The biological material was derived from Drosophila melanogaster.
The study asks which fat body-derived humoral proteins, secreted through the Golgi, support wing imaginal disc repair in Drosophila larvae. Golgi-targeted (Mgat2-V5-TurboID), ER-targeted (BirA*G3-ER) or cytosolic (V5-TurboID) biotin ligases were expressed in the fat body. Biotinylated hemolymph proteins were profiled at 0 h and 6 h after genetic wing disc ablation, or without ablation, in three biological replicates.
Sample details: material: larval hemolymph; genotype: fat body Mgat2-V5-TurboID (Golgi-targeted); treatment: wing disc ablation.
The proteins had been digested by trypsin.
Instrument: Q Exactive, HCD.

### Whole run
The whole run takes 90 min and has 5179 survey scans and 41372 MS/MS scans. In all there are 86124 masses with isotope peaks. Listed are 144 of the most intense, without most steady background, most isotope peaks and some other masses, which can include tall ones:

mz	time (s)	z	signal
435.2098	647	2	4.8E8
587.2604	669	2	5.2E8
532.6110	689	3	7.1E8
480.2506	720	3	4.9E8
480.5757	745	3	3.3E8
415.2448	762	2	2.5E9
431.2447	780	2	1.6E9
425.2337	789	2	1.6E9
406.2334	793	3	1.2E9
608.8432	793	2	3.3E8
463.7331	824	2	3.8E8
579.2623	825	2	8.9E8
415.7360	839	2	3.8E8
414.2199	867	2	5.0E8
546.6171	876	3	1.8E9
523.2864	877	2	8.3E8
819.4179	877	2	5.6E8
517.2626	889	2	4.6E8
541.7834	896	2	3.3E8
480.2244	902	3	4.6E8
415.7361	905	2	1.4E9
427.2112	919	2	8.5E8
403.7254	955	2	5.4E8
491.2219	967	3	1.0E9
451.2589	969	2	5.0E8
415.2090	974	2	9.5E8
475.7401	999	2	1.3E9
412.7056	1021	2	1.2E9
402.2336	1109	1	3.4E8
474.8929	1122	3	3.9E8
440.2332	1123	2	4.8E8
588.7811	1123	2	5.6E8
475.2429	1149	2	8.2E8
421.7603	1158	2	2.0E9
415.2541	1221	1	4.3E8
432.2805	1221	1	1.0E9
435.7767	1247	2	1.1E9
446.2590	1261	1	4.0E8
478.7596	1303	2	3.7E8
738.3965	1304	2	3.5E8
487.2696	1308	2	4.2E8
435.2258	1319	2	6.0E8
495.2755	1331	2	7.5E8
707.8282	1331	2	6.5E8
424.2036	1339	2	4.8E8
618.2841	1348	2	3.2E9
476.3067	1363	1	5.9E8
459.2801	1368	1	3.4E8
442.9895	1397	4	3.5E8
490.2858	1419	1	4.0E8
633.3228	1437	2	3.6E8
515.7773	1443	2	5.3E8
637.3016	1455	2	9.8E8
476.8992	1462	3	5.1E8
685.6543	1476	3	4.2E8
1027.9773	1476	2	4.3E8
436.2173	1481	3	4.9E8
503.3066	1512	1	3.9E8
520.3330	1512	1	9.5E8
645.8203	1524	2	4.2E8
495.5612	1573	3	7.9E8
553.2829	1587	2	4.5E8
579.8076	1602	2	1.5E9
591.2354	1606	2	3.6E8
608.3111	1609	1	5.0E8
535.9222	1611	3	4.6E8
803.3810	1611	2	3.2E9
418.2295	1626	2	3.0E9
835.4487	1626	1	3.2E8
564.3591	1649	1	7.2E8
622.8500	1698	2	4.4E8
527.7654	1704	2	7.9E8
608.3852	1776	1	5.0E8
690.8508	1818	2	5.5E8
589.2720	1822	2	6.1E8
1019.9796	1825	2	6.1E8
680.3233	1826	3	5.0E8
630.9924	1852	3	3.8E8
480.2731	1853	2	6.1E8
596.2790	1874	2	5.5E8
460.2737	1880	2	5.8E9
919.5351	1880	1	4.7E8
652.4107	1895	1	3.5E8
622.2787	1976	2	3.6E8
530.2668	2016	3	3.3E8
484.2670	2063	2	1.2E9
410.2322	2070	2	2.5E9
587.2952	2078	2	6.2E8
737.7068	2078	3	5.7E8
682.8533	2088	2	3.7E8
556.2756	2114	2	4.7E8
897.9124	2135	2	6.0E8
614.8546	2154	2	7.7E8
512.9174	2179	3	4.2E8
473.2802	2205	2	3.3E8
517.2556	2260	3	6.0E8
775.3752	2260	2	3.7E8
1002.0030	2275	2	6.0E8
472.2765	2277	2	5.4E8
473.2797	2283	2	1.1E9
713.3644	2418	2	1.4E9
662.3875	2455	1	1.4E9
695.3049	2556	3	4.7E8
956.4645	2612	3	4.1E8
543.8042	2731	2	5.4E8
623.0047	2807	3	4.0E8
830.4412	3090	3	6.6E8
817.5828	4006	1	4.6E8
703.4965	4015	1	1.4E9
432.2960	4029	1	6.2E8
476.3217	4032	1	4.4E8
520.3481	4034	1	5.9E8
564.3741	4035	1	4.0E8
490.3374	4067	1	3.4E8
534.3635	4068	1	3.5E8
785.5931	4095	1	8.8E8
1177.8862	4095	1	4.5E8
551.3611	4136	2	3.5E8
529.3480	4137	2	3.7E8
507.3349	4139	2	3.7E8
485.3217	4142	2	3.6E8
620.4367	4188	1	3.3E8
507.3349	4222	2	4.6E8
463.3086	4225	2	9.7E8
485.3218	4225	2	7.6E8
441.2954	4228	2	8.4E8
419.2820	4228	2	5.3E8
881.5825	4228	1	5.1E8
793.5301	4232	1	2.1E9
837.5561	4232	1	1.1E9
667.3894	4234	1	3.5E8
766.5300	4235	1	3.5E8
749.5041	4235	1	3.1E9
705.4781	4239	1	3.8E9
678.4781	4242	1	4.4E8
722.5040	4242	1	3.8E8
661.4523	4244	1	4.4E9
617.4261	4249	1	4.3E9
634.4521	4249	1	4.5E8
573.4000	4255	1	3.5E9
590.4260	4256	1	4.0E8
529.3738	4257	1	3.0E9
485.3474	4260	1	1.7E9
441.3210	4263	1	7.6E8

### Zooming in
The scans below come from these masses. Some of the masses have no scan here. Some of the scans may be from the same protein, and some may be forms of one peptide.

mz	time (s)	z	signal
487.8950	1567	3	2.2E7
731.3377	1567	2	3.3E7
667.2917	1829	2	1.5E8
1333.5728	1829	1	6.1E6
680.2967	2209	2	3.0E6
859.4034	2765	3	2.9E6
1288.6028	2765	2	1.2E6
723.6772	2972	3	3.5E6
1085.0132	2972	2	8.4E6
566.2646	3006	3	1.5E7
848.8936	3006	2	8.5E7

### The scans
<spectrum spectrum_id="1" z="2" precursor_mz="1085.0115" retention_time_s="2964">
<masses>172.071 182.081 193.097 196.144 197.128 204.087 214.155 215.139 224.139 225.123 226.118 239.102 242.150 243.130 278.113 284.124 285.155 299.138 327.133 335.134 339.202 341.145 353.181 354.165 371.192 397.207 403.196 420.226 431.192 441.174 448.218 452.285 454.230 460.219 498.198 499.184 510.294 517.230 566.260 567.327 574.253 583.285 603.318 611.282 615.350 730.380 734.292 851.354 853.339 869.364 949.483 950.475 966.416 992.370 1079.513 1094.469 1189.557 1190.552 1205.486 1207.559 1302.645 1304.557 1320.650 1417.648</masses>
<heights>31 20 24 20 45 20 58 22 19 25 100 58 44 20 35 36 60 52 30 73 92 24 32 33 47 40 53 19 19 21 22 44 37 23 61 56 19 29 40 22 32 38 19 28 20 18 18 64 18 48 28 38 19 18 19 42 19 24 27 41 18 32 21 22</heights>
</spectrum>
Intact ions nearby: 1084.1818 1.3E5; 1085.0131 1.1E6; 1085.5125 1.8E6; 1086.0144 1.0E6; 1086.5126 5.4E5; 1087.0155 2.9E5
Suggested sequence: QIEYGYDPQLIYYNGIGY, probability 99%
Source protein: Larval serum protein 1 gamma chain (Lsp1gamma, P11997)
Annotated peaks:
182.081,y1
239.102,y2
242.150,b2
371.192,b3
869.364,b7
966.416,b8
1094.469,b9
1207.559,b10
1320.650,b11
224.139,b2-H2O
225.123,b2-NH3
353.181,b3-H2O
354.165,b3-NH3
517.230,b4-NH3
574.253,b5-NH3
851.354,b7-H2O
1189.557,b10-H2O
1302.645,b11-H2O
214.155,a2
285.155,NGI internal
335.134,YNG internal
339.202,PQL internal
341.145,DPQ internal
441.174,YYN internal
448.218,YNGI internal
452.285,PQLI internal
454.230,DPQL internal
498.198,YYNG internal
499.184,YGYD internal
615.350,PQLIY internal
1190.552,b10-H2O isotope

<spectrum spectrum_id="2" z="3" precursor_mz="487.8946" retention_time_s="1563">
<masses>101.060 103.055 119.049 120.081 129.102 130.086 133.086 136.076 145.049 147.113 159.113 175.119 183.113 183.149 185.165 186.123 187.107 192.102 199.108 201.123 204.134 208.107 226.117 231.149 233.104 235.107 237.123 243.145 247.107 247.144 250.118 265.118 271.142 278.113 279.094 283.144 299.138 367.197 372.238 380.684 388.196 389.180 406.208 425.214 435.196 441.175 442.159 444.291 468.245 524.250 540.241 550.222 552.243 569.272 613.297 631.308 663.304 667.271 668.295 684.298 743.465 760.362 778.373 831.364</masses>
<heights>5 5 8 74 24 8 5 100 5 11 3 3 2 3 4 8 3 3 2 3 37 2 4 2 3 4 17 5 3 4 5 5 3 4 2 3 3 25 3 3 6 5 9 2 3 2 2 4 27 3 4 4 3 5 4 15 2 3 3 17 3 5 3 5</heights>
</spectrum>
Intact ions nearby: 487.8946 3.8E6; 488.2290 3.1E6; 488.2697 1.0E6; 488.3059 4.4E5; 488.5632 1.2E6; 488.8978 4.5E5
Suggested sequence: KNYYDFYTYGK, probability 99%
Source protein: Larval serum protein 1 gamma chain (Lsp1gamma, P11997)
Annotated peaks:
147.113,y1
204.134,y2
367.197,y3
468.245,y4
631.308,y5
778.373,y6
243.145,b2
406.208,b3
569.272,b4
684.298,b5
831.364,b6
129.102,y1-H2O
130.086,y1-NH3
186.123,y2-H2O
187.107,y2-NH3
613.297,y5-H2O
760.362,y6-H2O
380.684,y6-H2O²⁺
226.117,b2-NH3
388.196,b3-H2O
389.180,b3-NH3
552.243,b4-NH3
667.271,b5-NH3
237.123,YT-CO internal
247.107,YT-H2O internal
250.118,NY-CO internal
265.118,YT internal
278.113,NY internal
441.175,NYY internal
442.159,YYD internal
120.081,F immonium
136.076,Y immonium

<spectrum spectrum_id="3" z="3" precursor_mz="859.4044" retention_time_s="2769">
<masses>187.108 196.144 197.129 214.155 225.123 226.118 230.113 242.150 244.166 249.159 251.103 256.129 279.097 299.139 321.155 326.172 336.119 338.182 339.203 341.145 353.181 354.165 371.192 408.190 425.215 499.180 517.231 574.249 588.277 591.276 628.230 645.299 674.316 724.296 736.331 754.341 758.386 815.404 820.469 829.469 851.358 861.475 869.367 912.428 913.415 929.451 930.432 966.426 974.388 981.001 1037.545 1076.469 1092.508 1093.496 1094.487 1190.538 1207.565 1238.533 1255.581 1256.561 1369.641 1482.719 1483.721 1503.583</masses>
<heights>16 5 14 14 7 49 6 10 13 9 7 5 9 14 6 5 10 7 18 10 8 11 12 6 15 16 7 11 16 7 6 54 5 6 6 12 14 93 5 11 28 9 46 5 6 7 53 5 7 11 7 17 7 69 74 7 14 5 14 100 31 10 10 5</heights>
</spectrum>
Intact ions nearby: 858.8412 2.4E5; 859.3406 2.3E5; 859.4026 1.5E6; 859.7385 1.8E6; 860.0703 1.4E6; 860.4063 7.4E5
Compared with scan 1, the neutral mass is about 407.18 Da heavier. The peaks in common include scan 1's b2, b3, b7, b8, b9 and b10.
Suggested sequence: QIEYGYDPQLIYYN[Deamidated]GIGYSYR, probability 99%
Source protein: Larval serum protein 1 gamma chain (Lsp1gamma, P11997)
Annotated peaks:
338.182,y2
425.215,y3
588.277,y4
645.299,y5
758.386,y6
815.404,y7
930.432,y8
1093.496,y9
1256.561,y10
1369.641,y11
1482.719,y12
242.150,b2
371.192,b3
591.276,b5
754.341,b6
869.367,b7
966.426,b8
1094.487,b9
1207.565,b10
1483.721,b12
321.155,y2-NH3
408.190,y3-NH3
912.428,y8-H2O
225.123,b2-NH3
353.181,b3-H2O
354.165,b3-NH3
517.231,b4-NH3
574.249,b5-NH3
736.331,b6-H2O
851.358,b7-H2O
1076.469,b9-H2O
1190.538,b10-NH3
214.155,a2
226.118,PQ internal
251.103,YS internal
279.097,YD internal
336.119,GYD internal
339.203,PQL internal
341.145,DPQ internal
499.180,YGYD internal

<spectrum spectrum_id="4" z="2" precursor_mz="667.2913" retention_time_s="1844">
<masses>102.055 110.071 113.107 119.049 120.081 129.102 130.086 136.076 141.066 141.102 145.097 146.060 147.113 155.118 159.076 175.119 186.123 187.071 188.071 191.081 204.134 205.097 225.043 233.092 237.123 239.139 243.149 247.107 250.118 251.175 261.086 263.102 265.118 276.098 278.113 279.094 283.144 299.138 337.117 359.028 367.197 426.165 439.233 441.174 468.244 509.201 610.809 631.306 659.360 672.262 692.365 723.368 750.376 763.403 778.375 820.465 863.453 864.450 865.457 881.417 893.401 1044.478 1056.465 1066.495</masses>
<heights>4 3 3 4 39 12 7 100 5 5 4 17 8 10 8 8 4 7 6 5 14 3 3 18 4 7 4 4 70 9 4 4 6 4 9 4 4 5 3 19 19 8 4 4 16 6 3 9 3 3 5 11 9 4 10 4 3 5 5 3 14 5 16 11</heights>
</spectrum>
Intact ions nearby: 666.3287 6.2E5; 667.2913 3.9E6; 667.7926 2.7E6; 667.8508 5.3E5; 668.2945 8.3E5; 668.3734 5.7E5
Against scan 2, this peptide measures about 128.09 Da lighter. The peaks in common include that scan's y1, y2, y3, y4, y5 and y6. Shifted by that mass: scan 2's b3 to 278.113 (b2 here), b4 to 441.174 (b3 here).
Suggested sequence: NYYDFYTYGK, probability 99%
Source protein: Larval serum protein 1 gamma chain (Lsp1gamma, P11997)
Annotated peaks:
147.113,y1
204.134,y2
367.197,y3
468.244,y4
631.306,y5
778.375,y6
893.401,y7
1056.465,y8
278.113,b2
441.174,b3
129.102,y1-H2O
130.086,y1-NH3
186.123,y2-H2O
261.086,b2-NH3
250.118,a2
237.123,YT-CO internal
247.107,YT-H2O internal
263.102,DF internal
265.118,YT internal
279.094,YD internal
426.165,YDF internal
120.081,F immonium
136.076,Y immonium

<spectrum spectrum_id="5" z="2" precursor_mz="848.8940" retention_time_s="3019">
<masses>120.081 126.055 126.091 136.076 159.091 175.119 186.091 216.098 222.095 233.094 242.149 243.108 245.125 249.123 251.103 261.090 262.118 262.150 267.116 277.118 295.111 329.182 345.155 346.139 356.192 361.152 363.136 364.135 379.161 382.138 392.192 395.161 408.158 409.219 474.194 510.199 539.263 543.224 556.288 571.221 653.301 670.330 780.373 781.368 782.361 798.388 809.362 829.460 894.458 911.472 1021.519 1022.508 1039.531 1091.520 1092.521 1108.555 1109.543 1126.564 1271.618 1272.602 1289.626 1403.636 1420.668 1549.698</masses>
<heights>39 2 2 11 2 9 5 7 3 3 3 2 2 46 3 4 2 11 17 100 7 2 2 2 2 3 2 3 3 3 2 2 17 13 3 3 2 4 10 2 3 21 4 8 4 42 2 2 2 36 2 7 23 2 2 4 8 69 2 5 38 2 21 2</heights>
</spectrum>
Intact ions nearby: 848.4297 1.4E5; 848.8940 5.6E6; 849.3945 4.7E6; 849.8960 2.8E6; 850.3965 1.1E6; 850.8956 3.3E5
Suggested sequence: FEMYSQIQNFFSR, probability 99%
Source protein: Larval serum protein 1 gamma chain (Lsp1gamma, P11997)
Annotated peaks:
175.119,y1
262.150,y2
409.219,y3
556.288,y4
670.330,y5
798.388,y6
911.472,y7
1039.531,y8
1126.564,y9
1289.626,y10
1420.668,y11
1549.698,y12
277.118,b2
408.158,b3
571.221,b4
245.125,y2-NH3
392.192,y3-NH3
539.263,y4-NH3
653.301,y5-NH3
780.373,y6-H2O
781.368,y6-NH3
1021.519,y8-H2O
1022.508,y8-NH3
1108.555,y9-H2O
1109.543,y9-NH3
1271.618,y10-H2O
1272.602,y10-NH3
1403.636,y11-NH3
249.123,a2
543.224,a4
216.098,SQ internal
233.094,EM-CO internal
242.149,QI internal
243.108,QN internal
251.103,YS internal
261.090,EM internal
262.118,NF internal
267.116,MY-CO internal
295.111,MY internal
329.182,SQI internal
356.192,IQN internal
361.152,YSQ-H2O internal
379.161,YSQ internal
510.199,MYSQ internal
120.081,F immonium
136.076,Y immonium

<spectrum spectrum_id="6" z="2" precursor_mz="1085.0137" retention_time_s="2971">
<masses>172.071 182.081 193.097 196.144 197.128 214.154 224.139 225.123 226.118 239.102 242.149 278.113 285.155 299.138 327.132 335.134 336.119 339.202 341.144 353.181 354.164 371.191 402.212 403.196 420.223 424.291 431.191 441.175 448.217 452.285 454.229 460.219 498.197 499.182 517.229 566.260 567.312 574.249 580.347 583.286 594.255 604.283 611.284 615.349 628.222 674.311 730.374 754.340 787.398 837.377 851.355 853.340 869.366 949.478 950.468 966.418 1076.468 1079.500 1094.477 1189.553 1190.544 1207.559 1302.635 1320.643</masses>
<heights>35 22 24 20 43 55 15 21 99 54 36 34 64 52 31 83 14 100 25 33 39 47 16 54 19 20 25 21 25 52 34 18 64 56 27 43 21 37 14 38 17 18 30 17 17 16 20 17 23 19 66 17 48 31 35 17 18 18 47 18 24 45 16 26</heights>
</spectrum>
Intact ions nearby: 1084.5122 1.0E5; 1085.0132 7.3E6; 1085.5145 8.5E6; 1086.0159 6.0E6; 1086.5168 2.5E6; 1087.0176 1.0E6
The same precursor as scan 1 and at about the same time. Recurring here: scan 1's b3, b7, b8, b9, b10, b11, y1 and y2.
Suggested sequence: QIEYGYDPQLIYYNGIGY, probability 99%
Source protein: Larval serum protein 1 gamma chain (Lsp1gamma, P11997)
Annotated peaks:
182.081,y1
239.102,y2
242.149,b2
371.191,b3
754.340,b6
869.366,b7
966.418,b8
1094.477,b9
1207.559,b10
1320.643,b11
224.139,b2-H2O
225.123,b2-NH3
353.181,b3-H2O
354.164,b3-NH3
517.229,b4-NH3
574.249,b5-NH3
851.355,b7-H2O
1076.468,b9-H2O
1189.553,b10-H2O
1190.544,b10-NH3
1302.635,b11-H2O
214.154,a2
285.155,NGI internal
335.134,YNG internal
336.119,GYD internal
339.202,PQL internal
341.144,DPQ internal
441.175,YYN internal
448.217,YNGI internal
452.285,PQLI internal
454.229,DPQL internal
498.197,YYNG internal
499.182,YGYD internal
615.349,PQLIY internal

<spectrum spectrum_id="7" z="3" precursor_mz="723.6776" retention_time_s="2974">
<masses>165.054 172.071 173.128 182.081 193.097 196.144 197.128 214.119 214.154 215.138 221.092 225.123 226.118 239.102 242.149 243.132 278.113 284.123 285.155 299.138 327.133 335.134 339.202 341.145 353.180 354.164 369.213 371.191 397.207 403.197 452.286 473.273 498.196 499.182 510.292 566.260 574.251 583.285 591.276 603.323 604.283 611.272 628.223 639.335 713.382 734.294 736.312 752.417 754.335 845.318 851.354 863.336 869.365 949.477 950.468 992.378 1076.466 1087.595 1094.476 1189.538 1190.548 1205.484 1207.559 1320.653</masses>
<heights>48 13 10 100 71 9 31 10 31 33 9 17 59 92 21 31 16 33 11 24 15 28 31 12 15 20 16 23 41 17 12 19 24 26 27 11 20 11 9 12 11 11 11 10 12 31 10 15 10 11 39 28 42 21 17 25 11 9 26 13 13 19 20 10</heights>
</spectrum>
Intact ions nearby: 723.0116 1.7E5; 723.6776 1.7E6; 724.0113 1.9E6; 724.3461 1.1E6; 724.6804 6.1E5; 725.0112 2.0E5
The same neutral mass as scan 6, at another charge and at about the same time. The peaks in common include that scan's b3, b6, b7, b9, b10, b11, y1 and y2.
Suggested sequence: QIEYGYDPQLIYYNGIGY, probability 99%
Source protein: Larval serum protein 1 gamma chain (Lsp1gamma, P11997)
Annotated peaks:
182.081,y1
239.102,y2
242.149,b2
371.191,b3
591.276,b5
754.335,b6
869.365,b7
1094.476,b9
1207.559,b10
1320.653,b11
221.092,y2-H2O
225.123,b2-NH3
353.180,b3-H2O
354.164,b3-NH3
574.251,b5-NH3
851.354,b7-H2O
1076.466,b9-H2O
214.154,a2
285.155,NGI internal
335.134,YNG internal
339.202,PQL internal
341.145,DPQ internal
452.286,PQLI internal
498.196,YYNG internal
499.182,YGYD internal

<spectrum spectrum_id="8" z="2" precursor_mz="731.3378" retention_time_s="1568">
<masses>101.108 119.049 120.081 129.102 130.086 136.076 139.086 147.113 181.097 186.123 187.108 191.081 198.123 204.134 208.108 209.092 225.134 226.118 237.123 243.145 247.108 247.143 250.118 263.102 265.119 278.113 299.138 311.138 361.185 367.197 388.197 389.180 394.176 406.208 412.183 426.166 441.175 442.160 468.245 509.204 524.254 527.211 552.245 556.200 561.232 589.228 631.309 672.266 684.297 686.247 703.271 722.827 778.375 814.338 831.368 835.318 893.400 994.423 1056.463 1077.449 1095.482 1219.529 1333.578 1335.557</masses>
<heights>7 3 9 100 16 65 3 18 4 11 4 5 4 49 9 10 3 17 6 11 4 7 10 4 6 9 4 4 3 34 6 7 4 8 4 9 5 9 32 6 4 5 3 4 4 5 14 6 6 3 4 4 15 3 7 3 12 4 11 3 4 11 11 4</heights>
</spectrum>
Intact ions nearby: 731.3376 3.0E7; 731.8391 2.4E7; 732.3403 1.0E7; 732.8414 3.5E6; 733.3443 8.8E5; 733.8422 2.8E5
The same neutral mass as scan 2, at another charge and at about the same time. Shared peaks include that scan's b5, b6, y1, y2, y3, y4, y5 and y6.
Suggested sequence: KNYYDFYTYGK, probability 99%
Source protein: Larval serum protein 1 gamma chain (Lsp1gamma, P11997)
Annotated peaks:
147.113,y1
204.134,y2
367.197,y3
468.245,y4
631.309,y5
778.375,y6
893.400,y7
1056.463,y8
1219.529,y9
1333.578,y10
243.145,b2
406.208,b3
684.297,b5
831.368,b6
994.423,b7
1095.482,b8
129.102,y1-H2O
130.086,y1-NH3
186.123,y2-H2O
187.108,y2-NH3
225.134,b2-H2O
226.118,b2-NH3
388.197,b3-H2O
389.180,b3-NH3
552.245,b4-NH3
814.338,b6-NH3
101.108,a1
722.827,prec-NH3²⁺
237.123,YT-CO internal
247.108,YT-H2O internal
250.118,NY-CO internal
263.102,DF internal
265.119,YT internal
278.113,NY internal
311.138,FY internal
394.176,FYT-H2O internal
412.183,FYT internal
426.166,YDF internal
441.175,NYY internal
442.160,YYD internal
527.211,DFYT internal
556.200,NYYD internal
589.228,YYDF internal
120.081,F immonium
136.076,Y immonium

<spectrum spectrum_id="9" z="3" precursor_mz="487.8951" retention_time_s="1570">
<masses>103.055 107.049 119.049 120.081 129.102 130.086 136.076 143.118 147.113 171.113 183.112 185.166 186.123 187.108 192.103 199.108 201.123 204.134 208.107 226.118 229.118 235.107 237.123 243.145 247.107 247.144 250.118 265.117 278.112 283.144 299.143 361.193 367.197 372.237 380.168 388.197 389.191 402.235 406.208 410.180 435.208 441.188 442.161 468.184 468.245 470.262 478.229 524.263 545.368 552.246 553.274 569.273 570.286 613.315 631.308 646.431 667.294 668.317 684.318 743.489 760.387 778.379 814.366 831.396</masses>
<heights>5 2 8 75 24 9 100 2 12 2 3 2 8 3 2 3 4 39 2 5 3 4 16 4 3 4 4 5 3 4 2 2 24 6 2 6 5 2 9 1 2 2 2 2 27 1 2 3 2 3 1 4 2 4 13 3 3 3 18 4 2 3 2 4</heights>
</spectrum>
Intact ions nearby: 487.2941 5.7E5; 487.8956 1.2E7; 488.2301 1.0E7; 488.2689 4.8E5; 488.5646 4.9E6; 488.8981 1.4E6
The same precursor as scan 2 and at about the same time. Recurring here: that scan's b3, b4, y1, y2, y3, y4, y5 and y6.
Suggested sequence: KNYYDFYTYGK, probability 99%
Source protein: Larval serum protein 1 gamma chain (Lsp1gamma, P11997)
Annotated peaks:
147.113,y1
204.134,y2
367.197,y3
468.245,y4
631.308,y5
778.379,y6
667.294,y10²⁺
243.145,b2
406.208,b3
569.273,b4
129.102,y1-H2O
130.086,y1-NH3
186.123,y2-H2O
187.108,y2-NH3
226.118,b2-NH3
388.197,b3-H2O
552.246,b4-NH3
237.123,YT-CO internal
247.107,YT-H2O internal
250.118,NY-CO internal
265.117,YT internal
278.112,NY internal
442.161,YYD internal
120.081,F immonium
136.076,Y immonium

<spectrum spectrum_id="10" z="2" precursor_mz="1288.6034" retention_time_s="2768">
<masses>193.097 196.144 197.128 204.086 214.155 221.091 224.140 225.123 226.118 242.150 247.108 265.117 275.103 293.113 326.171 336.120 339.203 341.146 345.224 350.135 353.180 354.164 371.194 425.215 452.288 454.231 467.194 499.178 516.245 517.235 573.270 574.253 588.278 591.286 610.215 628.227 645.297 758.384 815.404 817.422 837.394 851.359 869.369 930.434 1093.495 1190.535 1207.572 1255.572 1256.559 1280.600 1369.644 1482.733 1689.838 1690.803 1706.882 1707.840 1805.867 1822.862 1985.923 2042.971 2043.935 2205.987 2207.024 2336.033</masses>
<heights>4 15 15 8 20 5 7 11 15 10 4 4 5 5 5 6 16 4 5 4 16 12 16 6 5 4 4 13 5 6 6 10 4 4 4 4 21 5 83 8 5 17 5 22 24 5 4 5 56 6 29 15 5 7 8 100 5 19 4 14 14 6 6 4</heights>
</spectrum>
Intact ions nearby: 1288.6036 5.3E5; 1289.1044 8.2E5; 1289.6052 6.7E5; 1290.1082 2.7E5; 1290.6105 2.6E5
Same neutral mass as scan 3, at another charge and at about the same time. The peaks in common include that scan's y5, y6, y7, y8, y9, y10, y11 and y12.
Suggested sequence: QIEYGYDPQLIYYN[Deamidated]GIGYSYR, probability 99%
Source protein: Larval serum protein 1 gamma chain (Lsp1gamma, P11997)
Annotated peaks:
425.215,y3
588.278,y4
645.297,y5
758.384,y6
815.404,y7
930.434,y8
1093.495,y9
1256.559,y10
1369.644,y11
1482.733,y12
1707.840,y14
1822.862,y15
1985.923,y16
2042.971,y17
242.150,b2
371.194,b3
869.369,b7
1207.572,b10
1689.838,y14-H2O
1690.803,y14-NH3
224.140,b2-H2O
225.123,b2-NH3
353.180,b3-H2O
354.164,b3-NH3
516.245,b4-H2O
517.235,b4-NH3
573.270,b5-H2O
574.253,b5-NH3
851.359,b7-H2O
1190.535,b10-NH3
214.155,a2
193.097,YG-CO internal
221.091,YG internal
226.118,PQ internal
265.117,EY-CO internal
275.103,EY-H2O internal
293.113,EY internal
336.120,GYD internal
339.203,PQL internal
341.146,DPQ internal
350.135,EYG internal
452.288,PQLI internal
454.231,DPQL internal

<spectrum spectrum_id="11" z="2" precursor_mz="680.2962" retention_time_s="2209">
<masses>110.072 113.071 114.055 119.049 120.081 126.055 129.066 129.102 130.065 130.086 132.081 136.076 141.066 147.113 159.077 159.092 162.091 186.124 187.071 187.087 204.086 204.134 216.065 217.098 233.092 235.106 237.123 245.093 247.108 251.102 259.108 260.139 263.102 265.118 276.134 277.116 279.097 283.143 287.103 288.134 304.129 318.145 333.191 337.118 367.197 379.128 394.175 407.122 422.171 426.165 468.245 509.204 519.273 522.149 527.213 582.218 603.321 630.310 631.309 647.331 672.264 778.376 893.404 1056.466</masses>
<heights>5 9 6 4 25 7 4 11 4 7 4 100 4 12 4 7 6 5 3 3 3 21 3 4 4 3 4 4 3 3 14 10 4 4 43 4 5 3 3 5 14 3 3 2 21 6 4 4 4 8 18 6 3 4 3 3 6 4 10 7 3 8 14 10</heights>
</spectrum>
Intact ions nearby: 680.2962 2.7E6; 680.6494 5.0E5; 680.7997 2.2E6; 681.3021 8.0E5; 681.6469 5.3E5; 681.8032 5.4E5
Against scan 4, this peptide measures about 26.01 Da heavier. Shared peaks include scan 4's y1, y2, y3, y4, y5, y6, y7 and y8. Shifted by that mass: that scan's b2 to 304.129.
Suggested sequence: [Delta:H(2)C(2)]-NYYDFYTYGK, probability 85% / anything else, probability 15%
Source protein: Larval serum protein 1 gamma chain (Lsp1gamma, P11997)
Annotated peaks:
147.113,y1
204.134,y2
367.197,y3
468.245,y4
631.309,y5
778.376,y6
893.404,y7
1056.466,y8
141.066,b1
304.129,b2
582.218,b4
129.102,y1-H2O
130.086,y1-NH3
186.124,y2-H2O
287.103,b2-NH3
113.071,a1
276.134,a2
235.106,DF-CO internal
237.123,YT-CO internal
247.108,YT-H2O internal
251.102,YD-CO internal
263.102,DF internal
265.118,YT internal
279.097,YD internal
426.165,YDF internal
527.213,DFYT internal
120.081,F immonium
136.076,Y immonium

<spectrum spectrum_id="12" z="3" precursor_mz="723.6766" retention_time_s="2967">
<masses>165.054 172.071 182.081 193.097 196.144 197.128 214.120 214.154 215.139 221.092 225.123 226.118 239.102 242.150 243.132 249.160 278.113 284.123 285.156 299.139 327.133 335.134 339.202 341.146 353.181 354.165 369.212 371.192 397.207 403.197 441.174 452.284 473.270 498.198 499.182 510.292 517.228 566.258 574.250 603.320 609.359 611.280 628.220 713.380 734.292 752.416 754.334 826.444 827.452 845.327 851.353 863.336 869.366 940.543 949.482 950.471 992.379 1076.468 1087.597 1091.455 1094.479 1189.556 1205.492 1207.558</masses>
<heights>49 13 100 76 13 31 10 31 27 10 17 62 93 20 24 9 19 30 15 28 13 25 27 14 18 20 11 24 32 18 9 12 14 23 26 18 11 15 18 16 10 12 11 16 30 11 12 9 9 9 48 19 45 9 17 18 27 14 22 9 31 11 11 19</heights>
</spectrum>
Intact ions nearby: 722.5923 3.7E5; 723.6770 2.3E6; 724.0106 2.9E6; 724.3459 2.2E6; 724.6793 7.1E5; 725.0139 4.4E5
The same neutral mass as scan 1, at another charge and at about the same time. Shared peaks include scan 1's b2, b3, b7, b9, b10, y1 and y2.
Suggested sequence: QIEYGYDPQLIYYNGIGY, probability 90%
Source protein: Larval serum protein 1 gamma chain (Lsp1gamma, P11997)
Annotated peaks:
182.081,y1
239.102,y2
242.150,b2
371.192,b3
754.334,b6
869.366,b7
1094.479,b9
1207.558,b10
221.092,y2-H2O
225.123,b2-NH3
353.181,b3-H2O
354.165,b3-NH3
517.228,b4-NH3
574.250,b5-NH3
851.353,b7-H2O
1076.468,b9-H2O
1189.556,b10-H2O
214.154,a2
285.156,NGI internal
335.134,YNG internal
339.202,PQL internal
341.146,DPQ internal
441.174,YYN internal
452.284,PQLI internal
498.198,YYNG internal
499.182,YGYD internal

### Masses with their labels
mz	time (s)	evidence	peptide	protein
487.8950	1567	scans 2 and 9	KNYYDFYTYGK	Lsp1gamma
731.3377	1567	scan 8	KNYYDFYTYGK	Lsp1gamma
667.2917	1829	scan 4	NYYDFYTYGK	Lsp1gamma
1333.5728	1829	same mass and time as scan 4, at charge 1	NYYDFYTYGK	Lsp1gamma
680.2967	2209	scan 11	[Delta:H(2)C(2)]-NYYDFYTYGK	Lsp1gamma
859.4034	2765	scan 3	QIEYGYDPQLIYYN[Deamidated]GIGYSYR	Lsp1gamma
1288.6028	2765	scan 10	QIEYGYDPQLIYYN[Deamidated]GIGYSYR	Lsp1gamma
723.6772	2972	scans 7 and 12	QIEYGYDPQLIYYNGIGY	Lsp1gamma
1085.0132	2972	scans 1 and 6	QIEYGYDPQLIYYNGIGY	Lsp1gamma
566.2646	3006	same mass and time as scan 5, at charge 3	FEMYSQIQNFFSR	Lsp1gamma
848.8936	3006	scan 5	FEMYSQIQNFFSR	Lsp1gamma

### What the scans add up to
- Scans 1, 2, 3, 4, 5, 6, 7, 8, 9, 10, 11 and 12: 5 peptides of Larval serum protein 1 gamma chain (Lsp1gamma, P11997). These scans cover residues 352-396 of its 772 residues.